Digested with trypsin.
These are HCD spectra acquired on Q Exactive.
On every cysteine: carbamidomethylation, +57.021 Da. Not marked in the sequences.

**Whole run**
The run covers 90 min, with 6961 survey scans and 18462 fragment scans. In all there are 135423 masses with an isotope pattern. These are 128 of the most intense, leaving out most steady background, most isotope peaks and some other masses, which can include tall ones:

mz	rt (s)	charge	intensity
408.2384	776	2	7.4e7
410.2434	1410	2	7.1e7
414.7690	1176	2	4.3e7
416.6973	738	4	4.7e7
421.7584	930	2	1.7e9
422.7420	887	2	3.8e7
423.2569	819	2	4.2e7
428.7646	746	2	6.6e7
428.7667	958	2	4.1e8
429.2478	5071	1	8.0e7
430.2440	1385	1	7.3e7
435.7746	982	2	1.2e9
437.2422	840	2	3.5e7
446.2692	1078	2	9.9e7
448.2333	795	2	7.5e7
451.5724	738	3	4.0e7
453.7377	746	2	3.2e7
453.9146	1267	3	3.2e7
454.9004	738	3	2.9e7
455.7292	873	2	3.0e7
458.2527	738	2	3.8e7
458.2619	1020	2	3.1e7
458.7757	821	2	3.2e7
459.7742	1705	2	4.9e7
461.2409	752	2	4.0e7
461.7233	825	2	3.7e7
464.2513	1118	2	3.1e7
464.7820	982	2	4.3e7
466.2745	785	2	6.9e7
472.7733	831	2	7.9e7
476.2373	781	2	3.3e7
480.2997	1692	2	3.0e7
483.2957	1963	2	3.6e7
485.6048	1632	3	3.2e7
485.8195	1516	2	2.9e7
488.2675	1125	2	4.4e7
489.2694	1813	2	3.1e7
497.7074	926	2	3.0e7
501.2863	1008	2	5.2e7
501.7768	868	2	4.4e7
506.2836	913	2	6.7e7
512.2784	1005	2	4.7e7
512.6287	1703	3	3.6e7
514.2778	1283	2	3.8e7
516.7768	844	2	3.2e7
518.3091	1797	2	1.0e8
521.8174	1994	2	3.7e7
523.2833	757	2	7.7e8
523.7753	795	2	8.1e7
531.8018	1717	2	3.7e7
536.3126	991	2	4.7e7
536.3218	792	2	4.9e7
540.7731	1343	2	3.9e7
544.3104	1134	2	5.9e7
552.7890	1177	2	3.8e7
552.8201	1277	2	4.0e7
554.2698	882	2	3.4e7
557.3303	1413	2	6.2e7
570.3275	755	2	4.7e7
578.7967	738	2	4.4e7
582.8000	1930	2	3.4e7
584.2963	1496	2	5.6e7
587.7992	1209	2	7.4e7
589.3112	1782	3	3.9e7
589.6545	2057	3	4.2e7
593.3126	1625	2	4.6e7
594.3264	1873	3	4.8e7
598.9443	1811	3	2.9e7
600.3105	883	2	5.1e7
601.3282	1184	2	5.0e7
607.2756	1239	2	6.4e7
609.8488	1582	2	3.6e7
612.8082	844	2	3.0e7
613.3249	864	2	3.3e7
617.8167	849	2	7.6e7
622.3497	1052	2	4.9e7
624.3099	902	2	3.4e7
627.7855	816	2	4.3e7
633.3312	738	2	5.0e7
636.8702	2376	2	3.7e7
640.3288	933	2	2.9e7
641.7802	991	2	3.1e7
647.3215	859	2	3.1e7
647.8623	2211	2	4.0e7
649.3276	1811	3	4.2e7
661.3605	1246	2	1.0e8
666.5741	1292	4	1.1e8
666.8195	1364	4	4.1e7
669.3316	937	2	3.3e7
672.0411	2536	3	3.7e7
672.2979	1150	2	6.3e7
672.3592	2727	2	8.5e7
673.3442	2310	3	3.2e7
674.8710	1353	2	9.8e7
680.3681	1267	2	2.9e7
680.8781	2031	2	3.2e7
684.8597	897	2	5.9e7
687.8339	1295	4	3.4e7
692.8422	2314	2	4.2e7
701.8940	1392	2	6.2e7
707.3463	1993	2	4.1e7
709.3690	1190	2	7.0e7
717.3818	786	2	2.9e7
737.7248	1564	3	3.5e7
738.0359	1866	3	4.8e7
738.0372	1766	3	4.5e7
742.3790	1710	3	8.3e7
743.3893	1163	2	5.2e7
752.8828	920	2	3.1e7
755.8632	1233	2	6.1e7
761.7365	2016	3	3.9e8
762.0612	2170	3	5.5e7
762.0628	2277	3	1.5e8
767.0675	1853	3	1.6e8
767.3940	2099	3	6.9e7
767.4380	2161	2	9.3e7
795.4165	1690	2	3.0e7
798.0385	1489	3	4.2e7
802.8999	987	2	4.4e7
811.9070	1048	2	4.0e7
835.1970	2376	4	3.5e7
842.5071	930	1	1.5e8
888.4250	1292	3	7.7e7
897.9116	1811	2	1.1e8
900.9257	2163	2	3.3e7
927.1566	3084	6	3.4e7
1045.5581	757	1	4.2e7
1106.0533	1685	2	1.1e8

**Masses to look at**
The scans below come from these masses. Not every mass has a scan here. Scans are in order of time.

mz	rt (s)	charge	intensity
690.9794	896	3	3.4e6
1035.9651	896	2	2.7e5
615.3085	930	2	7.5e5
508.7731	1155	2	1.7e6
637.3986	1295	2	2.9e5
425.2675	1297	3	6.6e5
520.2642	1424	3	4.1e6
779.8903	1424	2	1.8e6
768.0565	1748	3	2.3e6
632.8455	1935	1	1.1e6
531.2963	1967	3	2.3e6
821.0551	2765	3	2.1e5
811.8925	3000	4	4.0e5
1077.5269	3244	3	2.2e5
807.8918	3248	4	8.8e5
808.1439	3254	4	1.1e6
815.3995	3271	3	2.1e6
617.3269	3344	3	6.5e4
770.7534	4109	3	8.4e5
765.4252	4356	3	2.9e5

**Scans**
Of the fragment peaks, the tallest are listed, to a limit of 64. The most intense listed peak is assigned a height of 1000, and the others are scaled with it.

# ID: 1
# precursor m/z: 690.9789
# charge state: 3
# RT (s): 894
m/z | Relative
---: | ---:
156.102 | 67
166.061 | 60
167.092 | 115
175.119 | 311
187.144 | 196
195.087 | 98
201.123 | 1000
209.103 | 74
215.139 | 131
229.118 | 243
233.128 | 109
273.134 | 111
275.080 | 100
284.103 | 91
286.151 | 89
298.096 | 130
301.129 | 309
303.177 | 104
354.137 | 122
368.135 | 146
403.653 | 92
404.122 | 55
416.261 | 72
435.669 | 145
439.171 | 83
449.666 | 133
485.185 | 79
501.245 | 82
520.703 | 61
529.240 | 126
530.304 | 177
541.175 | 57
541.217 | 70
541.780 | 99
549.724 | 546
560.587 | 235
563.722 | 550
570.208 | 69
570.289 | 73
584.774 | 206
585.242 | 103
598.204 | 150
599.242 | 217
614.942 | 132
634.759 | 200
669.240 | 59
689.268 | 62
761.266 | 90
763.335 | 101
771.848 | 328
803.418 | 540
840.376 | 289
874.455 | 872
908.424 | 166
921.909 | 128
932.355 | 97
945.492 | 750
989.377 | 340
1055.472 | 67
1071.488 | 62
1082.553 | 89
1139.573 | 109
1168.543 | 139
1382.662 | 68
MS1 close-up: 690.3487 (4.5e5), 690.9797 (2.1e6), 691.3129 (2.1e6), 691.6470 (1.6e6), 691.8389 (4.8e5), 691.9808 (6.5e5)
What each peak is: y1 +R (175.119); y2 +Q (303.177); y3 +L (416.261); y4 +N (530.304); y6 +LC (803.418); y7 +A (874.455); y8 +A (945.492); y9 +H (1082.553); y9²⁺ (541.780); y10 +G (1139.573); y10²⁺ (570.289); y12 +NE (1382.662); y13²⁺ +C (771.848); y14²⁺ +H (840.376); y14³⁺ (560.587); y15²⁺ +Y (921.909); y15³⁺ (614.942); b2 +DI (229.118); b4 +YH (529.240); b5 +C (689.268); b7 +NE (932.355); b8 +G (989.377); b9²⁺ +H (563.722); b10²⁺ +A (599.242); b11²⁺ +A (634.759); y2-NH3 (286.151); y13-NH3²⁺ (763.335); a2 (201.123); a4 (501.245); internal GH-CO (167.092); internal GH (195.087); internal HA (209.103); internal YH-CO (273.134); internal CN (275.080); internal HC (298.096); internal YH (301.129); internal CNE (404.122)
Assignment: DIYHCNEGHAALCNLQR (confident)

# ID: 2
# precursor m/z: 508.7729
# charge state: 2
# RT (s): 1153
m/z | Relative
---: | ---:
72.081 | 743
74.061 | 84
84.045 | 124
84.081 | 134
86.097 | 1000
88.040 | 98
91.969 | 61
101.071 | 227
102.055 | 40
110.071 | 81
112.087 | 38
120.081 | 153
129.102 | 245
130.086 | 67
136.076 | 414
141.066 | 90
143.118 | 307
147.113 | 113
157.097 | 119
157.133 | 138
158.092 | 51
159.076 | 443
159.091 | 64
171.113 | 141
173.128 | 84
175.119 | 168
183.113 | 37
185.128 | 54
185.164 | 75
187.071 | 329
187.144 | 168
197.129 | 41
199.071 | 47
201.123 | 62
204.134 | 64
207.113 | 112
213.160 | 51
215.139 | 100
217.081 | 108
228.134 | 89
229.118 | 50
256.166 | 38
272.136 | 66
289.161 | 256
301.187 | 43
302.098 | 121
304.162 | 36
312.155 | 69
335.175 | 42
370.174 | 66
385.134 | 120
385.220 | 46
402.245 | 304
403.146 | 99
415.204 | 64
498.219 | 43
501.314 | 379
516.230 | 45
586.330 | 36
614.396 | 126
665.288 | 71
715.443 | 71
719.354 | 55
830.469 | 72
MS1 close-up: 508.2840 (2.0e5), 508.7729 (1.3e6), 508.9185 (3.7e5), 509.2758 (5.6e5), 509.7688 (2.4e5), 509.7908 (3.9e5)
What each peak is: y1 +R (175.119); y3 +GG (289.161); y4 +I (402.245); y5 +V (501.314); y6 +L (614.396); y7 +T (715.443); y8 +D (830.469); b2 +DA (187.071); b3 +D (302.098); b4 +T (403.146); b5 +L (516.230); y1-NH3 (158.092); y3-NH3 (272.136); y4-NH3 (385.220); b4-H2O (385.134); b5-H2O (498.219); a1 (88.040); a2 (159.076); internal IG-CO (143.118); internal IG (171.113); internal LV-CO (185.164); internal TL-CO (187.144); internal TL-H2O (197.129); internal DT-H2O (199.071); internal LV (213.160); internal TL (215.139); internal DT (217.081); internal IGG (228.134); Imm-V (72.081); Imm-T (74.061); Imm-L/I (86.097); Imm-R-NH3 (112.087)
Assignment: DADTLVIGGR (confident)

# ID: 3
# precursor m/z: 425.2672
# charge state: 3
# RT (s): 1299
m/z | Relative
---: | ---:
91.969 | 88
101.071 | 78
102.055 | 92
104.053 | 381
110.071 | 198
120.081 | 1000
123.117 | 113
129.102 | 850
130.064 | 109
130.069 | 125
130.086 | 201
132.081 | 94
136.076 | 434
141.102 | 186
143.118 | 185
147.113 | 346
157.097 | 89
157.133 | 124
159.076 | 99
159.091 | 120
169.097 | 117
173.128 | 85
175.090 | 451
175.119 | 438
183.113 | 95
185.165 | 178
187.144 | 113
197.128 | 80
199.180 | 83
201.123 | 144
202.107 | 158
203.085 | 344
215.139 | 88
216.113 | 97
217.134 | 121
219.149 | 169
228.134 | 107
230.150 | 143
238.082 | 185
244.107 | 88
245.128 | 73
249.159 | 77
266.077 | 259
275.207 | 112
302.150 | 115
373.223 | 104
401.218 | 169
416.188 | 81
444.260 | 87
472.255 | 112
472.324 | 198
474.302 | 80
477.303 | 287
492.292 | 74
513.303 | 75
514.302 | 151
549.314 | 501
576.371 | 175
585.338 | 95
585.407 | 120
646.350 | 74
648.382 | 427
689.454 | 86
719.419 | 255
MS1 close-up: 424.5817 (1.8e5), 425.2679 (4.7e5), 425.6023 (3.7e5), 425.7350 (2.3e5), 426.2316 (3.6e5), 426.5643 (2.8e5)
What each peak is: y1 +K (147.113); y2 +K (275.207); y4 +TT (477.303); y5 +V (576.371); y6 +L (689.454); b2 +AP (169.097); b5 +FGV (472.255); b6 +I (585.338); y1-H2O (129.102); y1-NH3 (130.086); y4-H2O²⁺ (230.150); a2 (141.102); a5 (444.260); internal PFG (302.150); internal PFGV (401.218); internal PFGVI (514.302); Imm-F (120.081)
Assignment: APFGVILVTTKK (fairly confident)

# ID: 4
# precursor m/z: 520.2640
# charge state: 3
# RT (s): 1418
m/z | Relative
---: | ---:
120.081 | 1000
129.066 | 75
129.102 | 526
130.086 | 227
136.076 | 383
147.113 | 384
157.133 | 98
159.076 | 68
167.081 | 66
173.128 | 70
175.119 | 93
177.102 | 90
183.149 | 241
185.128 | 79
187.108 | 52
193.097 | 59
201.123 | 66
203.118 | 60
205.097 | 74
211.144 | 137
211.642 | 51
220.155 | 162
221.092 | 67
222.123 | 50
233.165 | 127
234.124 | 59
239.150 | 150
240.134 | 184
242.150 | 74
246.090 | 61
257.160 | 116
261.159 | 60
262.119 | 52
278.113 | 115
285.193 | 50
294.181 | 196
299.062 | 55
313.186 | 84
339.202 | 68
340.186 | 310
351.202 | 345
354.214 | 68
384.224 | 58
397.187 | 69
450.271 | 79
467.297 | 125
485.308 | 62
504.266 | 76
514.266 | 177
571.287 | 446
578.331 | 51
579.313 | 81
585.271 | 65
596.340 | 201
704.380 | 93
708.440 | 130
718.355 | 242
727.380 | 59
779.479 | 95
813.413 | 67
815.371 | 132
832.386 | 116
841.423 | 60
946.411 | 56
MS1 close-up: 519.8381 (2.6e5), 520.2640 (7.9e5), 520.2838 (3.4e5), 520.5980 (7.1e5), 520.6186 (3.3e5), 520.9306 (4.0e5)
What each peak is: y1 +K (147.113); y2 +F (294.181); y3 +G (351.202); y4 +Y (514.266); y5 +G (571.287); y6 +F (718.355); b2 +KQ (257.160); b3 +P (354.214); b4 +I (467.297); b5 +E (596.340); b6 +M (727.380); b7 +N (841.423); y1-H2O (129.102); y1-NH3 (130.086); y7-NH3 (815.371); y8-NH3 (946.411); b2-H2O (239.150); b2-NH3 (240.134); b2-H2O²⁺ (120.081); b4-NH3 (450.271); b5-H2O (578.331); b5-NH3 (579.313); internal FG-CO (177.102); internal PI-CO (183.149); internal GY-CO (193.097); internal FG (205.097); internal PI (211.144); internal GY (221.092); internal NF-CO (234.124); internal MN (246.090); internal NF (262.119); internal GYG (278.113); internal QPI (339.202); internal PIE (340.186); internal PIEMN (585.271); Imm-Y (136.076)
Assignment: KQPIEMNFGYGFK (confident)

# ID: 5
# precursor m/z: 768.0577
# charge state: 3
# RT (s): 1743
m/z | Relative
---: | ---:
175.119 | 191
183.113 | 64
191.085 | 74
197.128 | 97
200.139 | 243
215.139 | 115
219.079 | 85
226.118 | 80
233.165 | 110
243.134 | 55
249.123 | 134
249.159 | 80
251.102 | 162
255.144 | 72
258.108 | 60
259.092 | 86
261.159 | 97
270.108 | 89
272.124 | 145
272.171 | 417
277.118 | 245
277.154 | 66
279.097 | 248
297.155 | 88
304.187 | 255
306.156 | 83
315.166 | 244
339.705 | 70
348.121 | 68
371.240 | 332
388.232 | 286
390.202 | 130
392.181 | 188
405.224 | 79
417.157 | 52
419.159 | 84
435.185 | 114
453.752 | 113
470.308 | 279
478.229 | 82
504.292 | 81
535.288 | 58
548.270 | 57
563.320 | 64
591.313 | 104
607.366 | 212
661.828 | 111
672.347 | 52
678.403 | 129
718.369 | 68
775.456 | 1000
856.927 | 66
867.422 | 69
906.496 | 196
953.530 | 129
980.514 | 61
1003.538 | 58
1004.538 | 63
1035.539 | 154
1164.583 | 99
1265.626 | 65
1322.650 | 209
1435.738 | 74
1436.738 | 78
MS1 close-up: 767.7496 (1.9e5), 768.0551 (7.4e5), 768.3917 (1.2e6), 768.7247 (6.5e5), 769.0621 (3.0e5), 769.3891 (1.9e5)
What each peak is: y1 +R (175.119); y2 +P (272.171); y3 +V (371.240); y4 +V (470.308); y5 +H (607.366); y5²⁺ (304.187); y6 +A (678.403); y6²⁺ (339.705); y7 +P (775.456); y7²⁺ (388.232); y8 +M (906.496); y8²⁺ (453.752); y9 +E (1035.539); y10 +E (1164.583); y11 +T (1265.626); y12 +G (1322.650); y12²⁺ (661.828); y13 +I (1435.738); y13²⁺ (718.369); b2 +AK (200.139); b3 +D (315.166); b4 +Y (478.229); b5 +L (591.313); b7 +FE (867.422); b8 +I (980.514); y2-NH3 (255.144); b2-NH3 (183.113); b3-H2O (297.155); a5 (563.320); internal VP (197.128); internal EI-CO (215.139); internal LF-CO (233.165); internal EI (243.134); internal FE-CO (249.123); internal YL-CO (249.159); internal DY-CO (251.102); internal EE (259.092); internal LF (261.159); internal FE (277.118); internal YL (277.154); internal DY (279.097); internal PAH (306.156); internal LFE (390.202); internal DYL (392.181); internal PAHV (405.224); internal PAHVV (504.292); y13 13C (1436.738)
Assignment: AKDYLFEIGTEEMPAHVVPR (confident)

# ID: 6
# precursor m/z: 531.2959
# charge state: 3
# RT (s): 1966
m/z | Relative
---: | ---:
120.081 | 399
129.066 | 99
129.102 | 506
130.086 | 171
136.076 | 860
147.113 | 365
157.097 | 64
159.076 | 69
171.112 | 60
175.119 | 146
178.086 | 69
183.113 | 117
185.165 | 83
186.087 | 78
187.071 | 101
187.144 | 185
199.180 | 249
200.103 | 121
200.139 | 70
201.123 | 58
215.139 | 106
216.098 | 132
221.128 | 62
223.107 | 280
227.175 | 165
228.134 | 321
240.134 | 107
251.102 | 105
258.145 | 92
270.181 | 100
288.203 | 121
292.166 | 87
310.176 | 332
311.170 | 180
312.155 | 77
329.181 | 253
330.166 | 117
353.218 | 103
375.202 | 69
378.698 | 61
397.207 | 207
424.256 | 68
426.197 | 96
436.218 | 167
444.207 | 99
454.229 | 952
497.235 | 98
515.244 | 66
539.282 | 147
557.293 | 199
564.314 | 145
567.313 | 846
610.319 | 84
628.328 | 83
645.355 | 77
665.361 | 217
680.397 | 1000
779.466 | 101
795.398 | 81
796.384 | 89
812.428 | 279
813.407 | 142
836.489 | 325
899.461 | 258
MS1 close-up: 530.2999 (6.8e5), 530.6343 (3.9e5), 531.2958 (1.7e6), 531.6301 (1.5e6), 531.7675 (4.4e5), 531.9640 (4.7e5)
What each peak is: y1 +K (147.113); y6 (779.466); y7 +G (836.489); b2 +AD (187.071); b5 +LSG (444.207); b6 +I (557.293); b7 +A (628.328); b10 +AGG (813.407); y1-H2O (129.102); y1-NH3 (130.086); b5-H2O (426.197); b6-H2O (539.282); b7-H2O (610.319); b10-H2O (795.398); a2 (159.076); internal AGG (186.087); internal AAG (200.103); internal LSG-H2O (240.134); internal LSG (258.145); internal SGIA (329.181); Imm-Y (136.076)
Assignment: ADLSGIAAGGRLYISK (leaning)

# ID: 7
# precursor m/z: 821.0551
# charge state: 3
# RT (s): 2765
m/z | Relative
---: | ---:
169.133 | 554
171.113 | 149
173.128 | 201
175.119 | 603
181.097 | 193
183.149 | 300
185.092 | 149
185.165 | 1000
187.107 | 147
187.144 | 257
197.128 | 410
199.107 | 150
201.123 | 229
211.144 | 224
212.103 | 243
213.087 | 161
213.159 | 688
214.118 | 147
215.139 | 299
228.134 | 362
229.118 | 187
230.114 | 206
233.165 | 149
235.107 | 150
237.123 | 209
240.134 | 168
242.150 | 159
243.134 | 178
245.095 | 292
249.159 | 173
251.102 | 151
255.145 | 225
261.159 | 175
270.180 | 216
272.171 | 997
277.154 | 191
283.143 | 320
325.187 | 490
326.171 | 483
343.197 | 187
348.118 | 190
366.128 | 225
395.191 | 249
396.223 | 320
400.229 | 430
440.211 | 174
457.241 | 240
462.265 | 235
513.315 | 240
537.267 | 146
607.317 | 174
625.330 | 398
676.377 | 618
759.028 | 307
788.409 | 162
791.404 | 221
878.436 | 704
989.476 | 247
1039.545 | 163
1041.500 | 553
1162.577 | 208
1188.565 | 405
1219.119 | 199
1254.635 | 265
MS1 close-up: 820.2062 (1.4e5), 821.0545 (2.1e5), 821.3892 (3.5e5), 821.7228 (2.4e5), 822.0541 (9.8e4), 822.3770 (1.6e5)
What each peak is: y1 +R (175.119); y4 +SVT (462.265); y8 (989.476); b2 +SV (187.107)
Assignment: SVPM[Oxidation]STYLVCFAVHQFDSVTR selected as M+1 (doubtful); else IGATATSLHHSHRQGSNMHPHGQ (doubtful)
The fragments do not clearly separate these candidates.

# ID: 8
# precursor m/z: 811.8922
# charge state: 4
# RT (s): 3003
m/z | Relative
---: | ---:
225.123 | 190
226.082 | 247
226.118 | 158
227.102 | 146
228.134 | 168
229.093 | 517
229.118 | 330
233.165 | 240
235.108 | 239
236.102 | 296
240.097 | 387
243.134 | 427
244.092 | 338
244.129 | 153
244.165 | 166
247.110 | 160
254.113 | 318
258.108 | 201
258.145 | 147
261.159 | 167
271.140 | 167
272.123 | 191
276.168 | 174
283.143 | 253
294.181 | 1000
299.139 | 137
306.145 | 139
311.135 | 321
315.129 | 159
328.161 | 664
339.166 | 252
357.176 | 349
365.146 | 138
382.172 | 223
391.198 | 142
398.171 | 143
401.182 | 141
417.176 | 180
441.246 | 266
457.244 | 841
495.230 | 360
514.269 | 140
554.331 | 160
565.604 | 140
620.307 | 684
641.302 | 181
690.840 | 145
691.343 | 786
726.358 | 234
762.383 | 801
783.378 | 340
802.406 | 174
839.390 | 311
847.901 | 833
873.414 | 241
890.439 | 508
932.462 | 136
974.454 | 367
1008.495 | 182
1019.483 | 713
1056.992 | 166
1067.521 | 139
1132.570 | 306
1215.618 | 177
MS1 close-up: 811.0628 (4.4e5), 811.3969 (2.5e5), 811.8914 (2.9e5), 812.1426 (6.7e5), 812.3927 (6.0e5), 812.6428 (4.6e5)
What each peak is: y2 +FK (294.181); y3 +Y (457.244); y4 +Y (620.307); y5 +A (691.343); y7 +QA (890.439); y8 +E (1019.483); y9 +L (1132.570); b2 +DK (244.129); b4 +NH (495.230); b7 +PAV (762.383); b9 +VM[Oxidation] (1008.495); b11²⁺ +WS (641.302); b12²⁺ +V (690.840); b13²⁺ +A (726.358); b14²⁺ +N (783.378); b15²⁺ +E (847.901); b15³⁺ (565.604); b19²⁺ (1056.992); y2-H2O (276.168); y7-NH3 (873.414); b2-H2O (226.118); b2-NH3 (227.102); b15-NH3²⁺ (839.390); b18-H2O²⁺ (974.454); internal LE-H2O (225.123); internal NE-H2O (226.082); internal FL-CO (233.165); internal SF (235.108); internal EQ-H2O (240.097); internal LE (243.134); internal NE (244.092); internal VM[Oxidation] (247.110); internal PSS-H2O (254.113); internal EQ (258.108); internal SVA (258.145); internal FL (261.159); internal QAA (271.140); internal PSS (272.123); internal AAY (306.145); internal ANE (315.129); internal AYY (398.171); internal PAVVM[Oxidation] (514.269)
Assignment: DKNHPAVVM[Oxidation]WSVANEPSSFLEQAAYYFK (confident)

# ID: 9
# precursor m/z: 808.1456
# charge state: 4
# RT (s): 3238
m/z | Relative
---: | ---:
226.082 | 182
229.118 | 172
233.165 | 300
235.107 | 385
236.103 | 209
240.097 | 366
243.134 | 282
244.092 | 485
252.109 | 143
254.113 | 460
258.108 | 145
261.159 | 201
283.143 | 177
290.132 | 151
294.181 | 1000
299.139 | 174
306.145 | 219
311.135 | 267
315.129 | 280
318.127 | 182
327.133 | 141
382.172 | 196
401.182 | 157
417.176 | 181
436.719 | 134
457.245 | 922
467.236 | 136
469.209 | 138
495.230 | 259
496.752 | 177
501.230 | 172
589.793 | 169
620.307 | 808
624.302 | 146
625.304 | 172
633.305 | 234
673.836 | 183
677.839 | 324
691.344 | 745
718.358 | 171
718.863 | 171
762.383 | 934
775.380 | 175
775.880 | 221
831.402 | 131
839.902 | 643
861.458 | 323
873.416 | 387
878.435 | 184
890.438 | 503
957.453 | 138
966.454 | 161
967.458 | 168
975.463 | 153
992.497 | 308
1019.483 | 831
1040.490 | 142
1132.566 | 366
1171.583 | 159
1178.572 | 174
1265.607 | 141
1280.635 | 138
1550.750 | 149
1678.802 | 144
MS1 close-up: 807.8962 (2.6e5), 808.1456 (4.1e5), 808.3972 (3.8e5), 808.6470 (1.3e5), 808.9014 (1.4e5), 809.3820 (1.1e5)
What each peak is: y2 +FK (294.181); y3 +Y (457.245); y4 +Y (620.307); y5 +A (691.344); y7 +QA (890.438); y8 +E (1019.483); y9 +L (1132.566); y13 (1550.750); y13²⁺ (775.880); b4 (495.230); b7 +PAV (762.383); b8 +V (861.458); b9 +M (992.497); b9²⁺ (496.752); b10 +W (1178.572); b10²⁺ (589.793); b11 +S (1265.607); b11²⁺ (633.305); b13²⁺ +VA (718.358); b14²⁺ +N (775.380); b15 +E (1678.802); b15²⁺ (839.902); b18²⁺ +PSS (975.463); y7-NH3 (873.416); b11-H2O²⁺ (624.302); b12-H2O²⁺ (673.836); b18-H2O²⁺ (966.454); b19-NH3²⁺ (1040.490); a4 (467.236); internal NE-H2O (226.082); internal FL-CO (233.165); internal SF (235.107); internal EQ-H2O (240.097); internal LE (243.134); internal NE (244.092); internal NH (252.109); internal EQ (258.108); internal FL (261.159); internal MW-CO (290.132); internal YY-CO (299.139); internal AAY (306.145); internal ANE (315.129); internal MW (318.127); internal YY (327.133); internal AAYY (469.209); b13²⁺ 13C (718.863)
Assignment: DKNHPAVVMWSVANEPSSFLEQAAYYFK selected as M+1 (confident)

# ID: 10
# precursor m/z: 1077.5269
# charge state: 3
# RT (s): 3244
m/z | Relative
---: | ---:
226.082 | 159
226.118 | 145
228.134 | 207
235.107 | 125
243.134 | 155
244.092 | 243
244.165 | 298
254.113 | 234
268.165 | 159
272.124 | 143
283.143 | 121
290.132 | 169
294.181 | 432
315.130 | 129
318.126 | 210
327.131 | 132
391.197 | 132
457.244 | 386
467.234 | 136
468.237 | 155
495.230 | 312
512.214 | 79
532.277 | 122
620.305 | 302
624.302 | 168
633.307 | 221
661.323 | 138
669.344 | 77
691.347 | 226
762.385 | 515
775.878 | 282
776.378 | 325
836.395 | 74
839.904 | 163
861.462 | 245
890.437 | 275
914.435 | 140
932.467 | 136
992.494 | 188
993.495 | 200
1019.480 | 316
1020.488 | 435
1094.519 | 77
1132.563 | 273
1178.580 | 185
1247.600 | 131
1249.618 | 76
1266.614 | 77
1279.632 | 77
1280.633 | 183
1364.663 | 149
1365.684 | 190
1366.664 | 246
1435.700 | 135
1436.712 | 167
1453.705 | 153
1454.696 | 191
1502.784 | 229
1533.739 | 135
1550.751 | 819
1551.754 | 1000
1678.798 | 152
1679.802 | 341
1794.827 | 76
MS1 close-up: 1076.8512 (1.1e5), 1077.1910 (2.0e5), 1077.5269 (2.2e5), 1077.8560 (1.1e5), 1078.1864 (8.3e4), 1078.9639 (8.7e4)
What each peak is: y2 +FK (294.181); y3 +Y (457.244); y4 +Y (620.305); y5 +A (691.347); y7 +QA (890.437); y8 +E (1019.480); y9 +L (1132.563); y10 +F (1279.632); y11 +S (1366.664); y12 +S (1453.705); y13 +P (1550.751); y13²⁺ (775.878); y14 +E (1679.802); b4 (495.230); b7 +PAV (762.385); b8 +V (861.462); b9 +M (992.494); b10 +W (1178.580); b11²⁺ +S (633.307); b12 +V (1364.663); b13 +A (1435.700); b15 +NE (1678.798); b15²⁺ (839.904); y13-NH3 (1533.739); b2-H2O (226.118); b11-H2O (1247.600); b11-H2O²⁺ (624.302); a4 (467.234); internal NE-H2O (226.082); internal SF (235.107); internal LE (243.134); internal NE (244.092); internal PSS-H2O (254.113); internal PAV (268.165); internal PSS (272.124); internal MW-CO (290.132); internal ANE (315.130); internal MW (318.126); internal YY (327.131); internal PSSFL (532.277); y13²⁺ 13C (776.378); b9 13C (993.495); y8 13C (1020.488); y10 13C (1280.633); b13 13C (1436.712); y12 13C (1454.696); y13 13C (1551.754)
Assignment: DKNHPAVVMWSVANEPSSFLEQAAYYFK selected as M+2 (confident)

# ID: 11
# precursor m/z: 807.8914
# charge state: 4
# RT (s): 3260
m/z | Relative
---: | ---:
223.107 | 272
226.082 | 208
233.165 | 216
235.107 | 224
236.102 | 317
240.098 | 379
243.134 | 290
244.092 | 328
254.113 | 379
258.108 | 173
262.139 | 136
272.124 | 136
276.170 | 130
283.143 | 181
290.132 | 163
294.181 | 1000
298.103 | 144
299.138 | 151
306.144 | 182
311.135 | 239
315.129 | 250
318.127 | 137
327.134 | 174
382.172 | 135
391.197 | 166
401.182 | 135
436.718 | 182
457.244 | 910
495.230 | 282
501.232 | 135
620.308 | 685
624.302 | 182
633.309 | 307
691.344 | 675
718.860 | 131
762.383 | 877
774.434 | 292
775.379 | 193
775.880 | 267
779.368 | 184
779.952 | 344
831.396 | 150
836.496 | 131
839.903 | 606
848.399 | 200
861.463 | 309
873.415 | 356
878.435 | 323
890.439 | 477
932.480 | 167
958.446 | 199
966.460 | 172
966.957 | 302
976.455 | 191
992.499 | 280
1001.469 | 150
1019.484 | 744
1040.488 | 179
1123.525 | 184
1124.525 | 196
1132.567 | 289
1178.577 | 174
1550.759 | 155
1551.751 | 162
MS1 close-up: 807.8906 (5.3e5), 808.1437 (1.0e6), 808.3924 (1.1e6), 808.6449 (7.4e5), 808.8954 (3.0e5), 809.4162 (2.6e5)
Relative to scan 8, the neutral mass is about 16.00 Da lighter. Shared peaks include scan 8's b7, y2, y3, y4, y5, y7, y8 and y9. Moved by the same mass, divided by the ion's charge: that scan's b9 to 992.499, b11²⁺ to 633.309, b14²⁺ to 775.379, b15²⁺ to 839.903.
What each peak is: y2 +FK (294.181); y3 +Y (457.244); y4 +Y (620.308); y5 +A (691.344); y7 +QA (890.439); y8 +E (1019.484); y9 +L (1132.567); y13 (1550.759); y13²⁺ (775.880); b4 (495.230); b7 +PAV (762.383); b8 +V (861.463); b9 +M (992.499); b10 +W (1178.577); b11²⁺ +S (633.309); b14²⁺ +VAN (775.379); b15²⁺ +E (839.903); y2-H2O (276.170); y7-NH3 (873.415); y8-H2O (1001.469); b11-H2O²⁺ (624.302); b15-NH3²⁺ (831.396); b18-H2O²⁺ (966.460); b18-NH3²⁺ (966.957); b19-NH3²⁺ (1040.488); internal NE-H2O (226.082); internal SF (235.107); internal EQ-H2O (240.098); internal LE (243.134); internal NE (244.092); internal PSS-H2O (254.113); internal EQ (258.108); internal PSS (272.124); internal MW-CO (290.132); internal YY-CO (299.138); internal AAY (306.144); internal ANE (315.129); internal MW (318.127); internal YY (327.134); y13 13C (1551.751)
Assignment: DKNHPAVVMWSVANEPSSFLEQAAYYFK (confident)

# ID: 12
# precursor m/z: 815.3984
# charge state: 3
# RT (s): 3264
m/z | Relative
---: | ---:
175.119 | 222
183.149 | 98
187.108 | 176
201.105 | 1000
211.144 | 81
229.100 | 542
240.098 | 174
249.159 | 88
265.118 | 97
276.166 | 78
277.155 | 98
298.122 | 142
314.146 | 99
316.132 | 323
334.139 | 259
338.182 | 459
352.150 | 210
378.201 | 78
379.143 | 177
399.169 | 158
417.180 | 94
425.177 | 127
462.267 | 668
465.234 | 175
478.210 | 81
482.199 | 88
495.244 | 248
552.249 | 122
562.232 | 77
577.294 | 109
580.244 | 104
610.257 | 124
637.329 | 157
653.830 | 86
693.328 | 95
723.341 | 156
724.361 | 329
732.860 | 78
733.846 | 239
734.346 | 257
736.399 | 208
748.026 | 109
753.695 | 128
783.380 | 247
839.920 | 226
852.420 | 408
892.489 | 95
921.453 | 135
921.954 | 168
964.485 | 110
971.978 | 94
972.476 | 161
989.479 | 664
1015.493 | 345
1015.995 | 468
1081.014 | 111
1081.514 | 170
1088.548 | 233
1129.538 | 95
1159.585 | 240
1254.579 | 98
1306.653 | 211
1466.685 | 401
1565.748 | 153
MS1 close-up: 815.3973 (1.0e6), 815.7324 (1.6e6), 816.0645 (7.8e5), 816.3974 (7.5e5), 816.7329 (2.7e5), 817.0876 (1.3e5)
What each peak is: y1 +R (175.119); y2 +T (276.166); y4 +SV (462.267); y5 +D (577.294); y6 +F (724.361); y7 +Q (852.420); y8 +H (989.479); y8²⁺ (495.244); y9 +V (1088.548); y10 +A (1159.585); y11 +F (1306.653); y11²⁺ (653.830); y12 +C (1466.685); y12²⁺ (733.846); y13 +V (1565.748); y13²⁺ (783.380); y14²⁺ +L (839.920); y15²⁺ +Y (921.453); y16²⁺ +T (971.978); y17²⁺ +S (1015.493); y18²⁺ +M (1081.014); y19²⁺ +P (1129.538); b2 +SV (187.108); internal PM-CO (201.105); internal PM (229.100); internal YL-CO (249.159); internal TY (265.118); internal YL (277.155); internal PMS-H2O (298.122); internal PMS (316.132); internal STY-H2O (334.139); internal STY (352.150); internal TYL (378.201); internal CFA (379.143); internal PMST (417.180); internal STYL (465.234); internal VCFA (478.210); internal PMSTY (580.244); internal PMSTYL (693.328); y12²⁺ 13C (734.346); y15²⁺ 13C (921.954); y16²⁺ 13C (972.476); y17²⁺ 13C (1015.995); y18²⁺ 13C (1081.514)
Assignment: SVPMSTYLVCFAVHQFDSVTR (confident)

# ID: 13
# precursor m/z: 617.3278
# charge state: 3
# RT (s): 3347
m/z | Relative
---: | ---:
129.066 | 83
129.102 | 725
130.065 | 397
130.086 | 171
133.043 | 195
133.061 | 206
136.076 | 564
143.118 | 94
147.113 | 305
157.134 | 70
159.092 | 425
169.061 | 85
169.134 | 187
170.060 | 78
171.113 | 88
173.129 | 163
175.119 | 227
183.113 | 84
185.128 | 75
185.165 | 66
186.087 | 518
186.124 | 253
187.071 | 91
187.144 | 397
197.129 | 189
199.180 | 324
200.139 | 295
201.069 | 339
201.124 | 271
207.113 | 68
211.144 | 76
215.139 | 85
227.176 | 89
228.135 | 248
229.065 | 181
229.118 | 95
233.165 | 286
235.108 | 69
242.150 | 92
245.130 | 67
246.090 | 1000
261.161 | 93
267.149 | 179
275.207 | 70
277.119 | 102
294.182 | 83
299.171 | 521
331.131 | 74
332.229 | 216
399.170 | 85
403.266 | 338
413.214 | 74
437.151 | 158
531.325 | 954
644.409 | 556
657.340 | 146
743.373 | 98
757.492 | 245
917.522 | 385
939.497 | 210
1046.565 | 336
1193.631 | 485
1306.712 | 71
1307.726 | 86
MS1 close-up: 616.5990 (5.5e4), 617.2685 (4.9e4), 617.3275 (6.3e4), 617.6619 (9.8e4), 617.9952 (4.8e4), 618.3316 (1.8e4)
What each peak is: y1 +K (147.113); y2 +K (275.207); y3 +G (332.229); y4 +A (403.266); y6 +GA (531.325); y7 +L (644.409); y8 +I (757.492); y9 +C (917.522); y10 +E (1046.565); y11 +F (1193.631); y12 +I (1306.712); b2 +MN (246.090); b6 (657.340); y1-H2O (129.102); y1-NH3 (130.086); b2-NH3 (229.065); b4-NH3 (399.170); internal LGA (242.150); internal LGQ (299.171); internal NLGQ (413.214); internal FEC (437.151); Imm-C(cam) (133.043); y12 13C (1307.726)
Assignment: MNLGQIFECILGAAGKK (confident)

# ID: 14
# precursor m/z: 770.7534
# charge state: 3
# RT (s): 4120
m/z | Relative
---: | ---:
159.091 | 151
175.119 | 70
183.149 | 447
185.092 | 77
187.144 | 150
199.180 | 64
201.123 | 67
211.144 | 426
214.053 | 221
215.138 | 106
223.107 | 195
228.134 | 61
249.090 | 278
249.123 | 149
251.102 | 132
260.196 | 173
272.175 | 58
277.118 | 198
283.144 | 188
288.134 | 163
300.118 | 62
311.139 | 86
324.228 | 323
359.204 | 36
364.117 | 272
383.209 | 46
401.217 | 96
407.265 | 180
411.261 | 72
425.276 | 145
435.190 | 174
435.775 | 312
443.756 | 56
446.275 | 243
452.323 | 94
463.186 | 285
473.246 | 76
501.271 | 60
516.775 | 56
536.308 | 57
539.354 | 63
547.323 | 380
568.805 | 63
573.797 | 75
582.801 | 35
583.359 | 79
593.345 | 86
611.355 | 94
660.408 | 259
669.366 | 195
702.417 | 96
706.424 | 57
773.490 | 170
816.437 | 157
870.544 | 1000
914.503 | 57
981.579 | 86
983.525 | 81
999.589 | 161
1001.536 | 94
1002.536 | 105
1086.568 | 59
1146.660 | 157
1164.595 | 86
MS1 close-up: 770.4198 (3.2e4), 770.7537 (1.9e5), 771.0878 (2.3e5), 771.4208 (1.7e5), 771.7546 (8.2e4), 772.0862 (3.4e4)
What each peak is: y2 +LK (260.196); y3 +W (446.275); y4 +T (547.323); y5 +L (660.408); y6 +L (773.490); y7 +P (870.544); y7²⁺ (435.775); y8 +E (999.589); y9 +F (1146.660); b2 +TM[Oxidation] (249.090); b3 +D (364.117); b4 +V (463.186); b8 (914.503); b9 +S (1001.536); b9²⁺ (501.271); b10 +Y (1164.595); b10²⁺ (582.801); y8-H2O (981.579); b2-CH4SO (185.092); b3-CH4SO (300.118); b9-H2O (983.525); b10-H2O²⁺ (573.797); a4 (435.190); internal PL-CO (183.149); internal LT-CO (187.144); internal LS (201.123); internal PL (211.144); internal LT (215.138); internal SY-CO (223.107); internal FE-CO (249.123); internal SY (251.102); internal FE (277.118); internal YF-CO (283.144); internal TW (288.134); internal YF (311.139); internal PLL (324.228); internal LTW-H2O (383.209); internal LTW (401.217); internal PLLS (411.261); internal PLLT (425.276); internal KPLL (452.323); internal PLLTW (611.355); Imm-W (159.091); b9 13C (1002.536)
Assignment: TM[Oxidation]DVKPLLSYFEPLLTWLK (confident)

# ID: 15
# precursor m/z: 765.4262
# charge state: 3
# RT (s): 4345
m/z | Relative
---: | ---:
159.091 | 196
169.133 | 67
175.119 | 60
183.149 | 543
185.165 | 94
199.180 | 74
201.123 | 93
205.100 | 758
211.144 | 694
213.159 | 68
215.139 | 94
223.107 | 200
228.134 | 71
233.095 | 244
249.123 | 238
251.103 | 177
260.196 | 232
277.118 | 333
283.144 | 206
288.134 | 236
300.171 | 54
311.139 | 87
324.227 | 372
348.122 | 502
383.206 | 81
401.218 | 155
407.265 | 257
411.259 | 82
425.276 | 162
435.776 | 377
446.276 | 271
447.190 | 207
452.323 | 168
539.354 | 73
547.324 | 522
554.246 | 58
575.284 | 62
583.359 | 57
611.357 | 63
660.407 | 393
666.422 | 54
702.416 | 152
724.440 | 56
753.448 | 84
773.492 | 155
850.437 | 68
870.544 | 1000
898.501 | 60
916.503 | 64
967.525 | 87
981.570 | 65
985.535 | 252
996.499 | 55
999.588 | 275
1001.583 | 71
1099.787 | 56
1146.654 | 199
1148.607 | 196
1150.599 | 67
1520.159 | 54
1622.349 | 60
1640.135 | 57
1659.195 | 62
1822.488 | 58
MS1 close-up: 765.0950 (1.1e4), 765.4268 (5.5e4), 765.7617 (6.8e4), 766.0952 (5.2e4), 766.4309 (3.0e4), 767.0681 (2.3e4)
Relative to scan 14, the neutral mass is about 15.98 Da lighter. Shared peaks include that scan's y3, y4, y5, y6, y7, y7²⁺, y8 and y9. Moved by the same mass: that scan's b8 to 898.501, b9 to 985.535, b10 to 1148.607.
What each peak is: y2 +LK (260.196); y3 +W (446.276); y4 +T (547.324); y5 +L (660.407); y6 +L (773.492); y7 +P (870.544); y7²⁺ (435.776); y8 +E (999.588); y9 +F (1146.654); b2 +TM (233.095); b3 +D (348.122); b4 +V (447.190); b5 +K (575.284); b8 +PLL (898.501); b9 +S (985.535); b10 +Y (1148.607); y8-H2O (981.570); b9-H2O (967.525); a2 (205.100); internal PL-CO (183.149); internal LS (201.123); internal PL (211.144); internal LT (215.139); internal SY-CO (223.107); internal FE-CO (249.123); internal SY (251.103); internal FE (277.118); internal YF-CO (283.144); internal TW (288.134); internal WL (300.171); internal YF (311.139); internal PLL (324.227); internal LTW-H2O (383.206); internal LTW (401.218); internal PLLS (411.259); internal PLLT (425.276); internal KPLL (452.323); internal PLLTW (611.357); internal PLLTWL (724.440); Imm-W (159.091)
Assignment: TMDVKPLLSYFEPLLTWLK (confident)

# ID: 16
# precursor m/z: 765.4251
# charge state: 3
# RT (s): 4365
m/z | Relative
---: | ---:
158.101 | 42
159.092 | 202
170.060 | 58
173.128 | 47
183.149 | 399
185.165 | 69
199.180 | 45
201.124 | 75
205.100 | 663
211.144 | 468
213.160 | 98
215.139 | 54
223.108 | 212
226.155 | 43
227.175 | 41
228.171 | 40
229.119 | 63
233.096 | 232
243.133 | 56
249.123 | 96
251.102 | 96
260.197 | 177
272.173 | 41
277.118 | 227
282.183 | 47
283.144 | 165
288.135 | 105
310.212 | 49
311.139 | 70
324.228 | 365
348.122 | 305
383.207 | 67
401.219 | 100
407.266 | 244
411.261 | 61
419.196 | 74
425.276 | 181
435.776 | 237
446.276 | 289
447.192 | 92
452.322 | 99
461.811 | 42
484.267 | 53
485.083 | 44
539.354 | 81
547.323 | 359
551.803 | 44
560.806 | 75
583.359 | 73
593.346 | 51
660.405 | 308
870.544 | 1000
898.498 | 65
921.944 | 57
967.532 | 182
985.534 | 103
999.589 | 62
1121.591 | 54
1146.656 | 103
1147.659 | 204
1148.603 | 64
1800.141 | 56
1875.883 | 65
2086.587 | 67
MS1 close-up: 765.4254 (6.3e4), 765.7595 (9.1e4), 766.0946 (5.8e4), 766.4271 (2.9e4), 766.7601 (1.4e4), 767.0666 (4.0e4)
Same precursor as scan 15 and at about the same time. Shared peaks include that scan's y2, y3, y4, y5, y7, y7²⁺, y8 and y9.
What each peak is: y2 +LK (260.197); y3 +W (446.276); y4 +T (547.323); y5 +L (660.405); y7 +PL (870.544); y7²⁺ (435.776); y8 +E (999.589); y9 +F (1146.656); b2 +TM (233.096); b3 +D (348.122); b4 +V (447.192); b8 (898.498); b9 +S (985.534); b10 +Y (1148.603); b9-H2O (967.532); b9-H2O²⁺ (484.267); a2 (205.100); a4 (419.196); internal LS-CO (173.128); internal PL-CO (183.149); internal LL-CO (199.180); internal LS (201.124); internal PL (211.144); internal LT (215.139); internal SY-CO (223.108); internal KP (226.155); internal LL (227.175); internal VK (228.171); internal FE-CO (249.123); internal SY (251.102); internal FE (277.118); internal YF-CO (283.144); internal TW (288.135); internal YF (311.139); internal PLL (324.228); internal LTW-H2O (383.207); internal LTW (401.219); internal PLLS (411.261); internal PLLT (425.276); internal KPLL (452.322); Imm-W (159.092)
Assignment: TMDVKPLLSYFEPLLTWLK (confident)

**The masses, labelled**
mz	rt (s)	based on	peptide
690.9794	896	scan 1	DIYHCNEGHAALCNLQR
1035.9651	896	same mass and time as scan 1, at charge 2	DIYHCNEGHAALCNLQR
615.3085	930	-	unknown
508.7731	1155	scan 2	DADTLVIGGR
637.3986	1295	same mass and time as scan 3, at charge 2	APFGVILVTTKK
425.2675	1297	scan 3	APFGVILVTTKK
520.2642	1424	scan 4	KQPIEMNFGYGFK
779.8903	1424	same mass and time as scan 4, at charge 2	KQPIEMNFGYGFK
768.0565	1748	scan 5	AKDYLFEIGTEEMPAHVVPR
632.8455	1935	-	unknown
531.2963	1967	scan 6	ADLSGIAAGGRLYISK (uncertain)
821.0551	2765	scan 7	SVPM[Oxidation]STYLVCFAVHQFDSVTR selected as M+1 (only a guess)
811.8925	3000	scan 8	DKNHPAVVM[Oxidation]WSVANEPSSFLEQAAYYFK
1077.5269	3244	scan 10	DKNHPAVVMWSVANEPSSFLEQAAYYFK selected as M+2
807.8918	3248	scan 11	DKNHPAVVMWSVANEPSSFLEQAAYYFK
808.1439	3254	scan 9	DKNHPAVVMWSVANEPSSFLEQAAYYFK selected as M+1
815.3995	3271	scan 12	SVPMSTYLVCFAVHQFDSVTR
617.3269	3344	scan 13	MNLGQIFECILGAAGKK
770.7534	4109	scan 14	TM[Oxidation]DVKPLLSYFEPLLTWLK
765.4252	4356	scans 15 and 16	TMDVKPLLSYFEPLLTWLK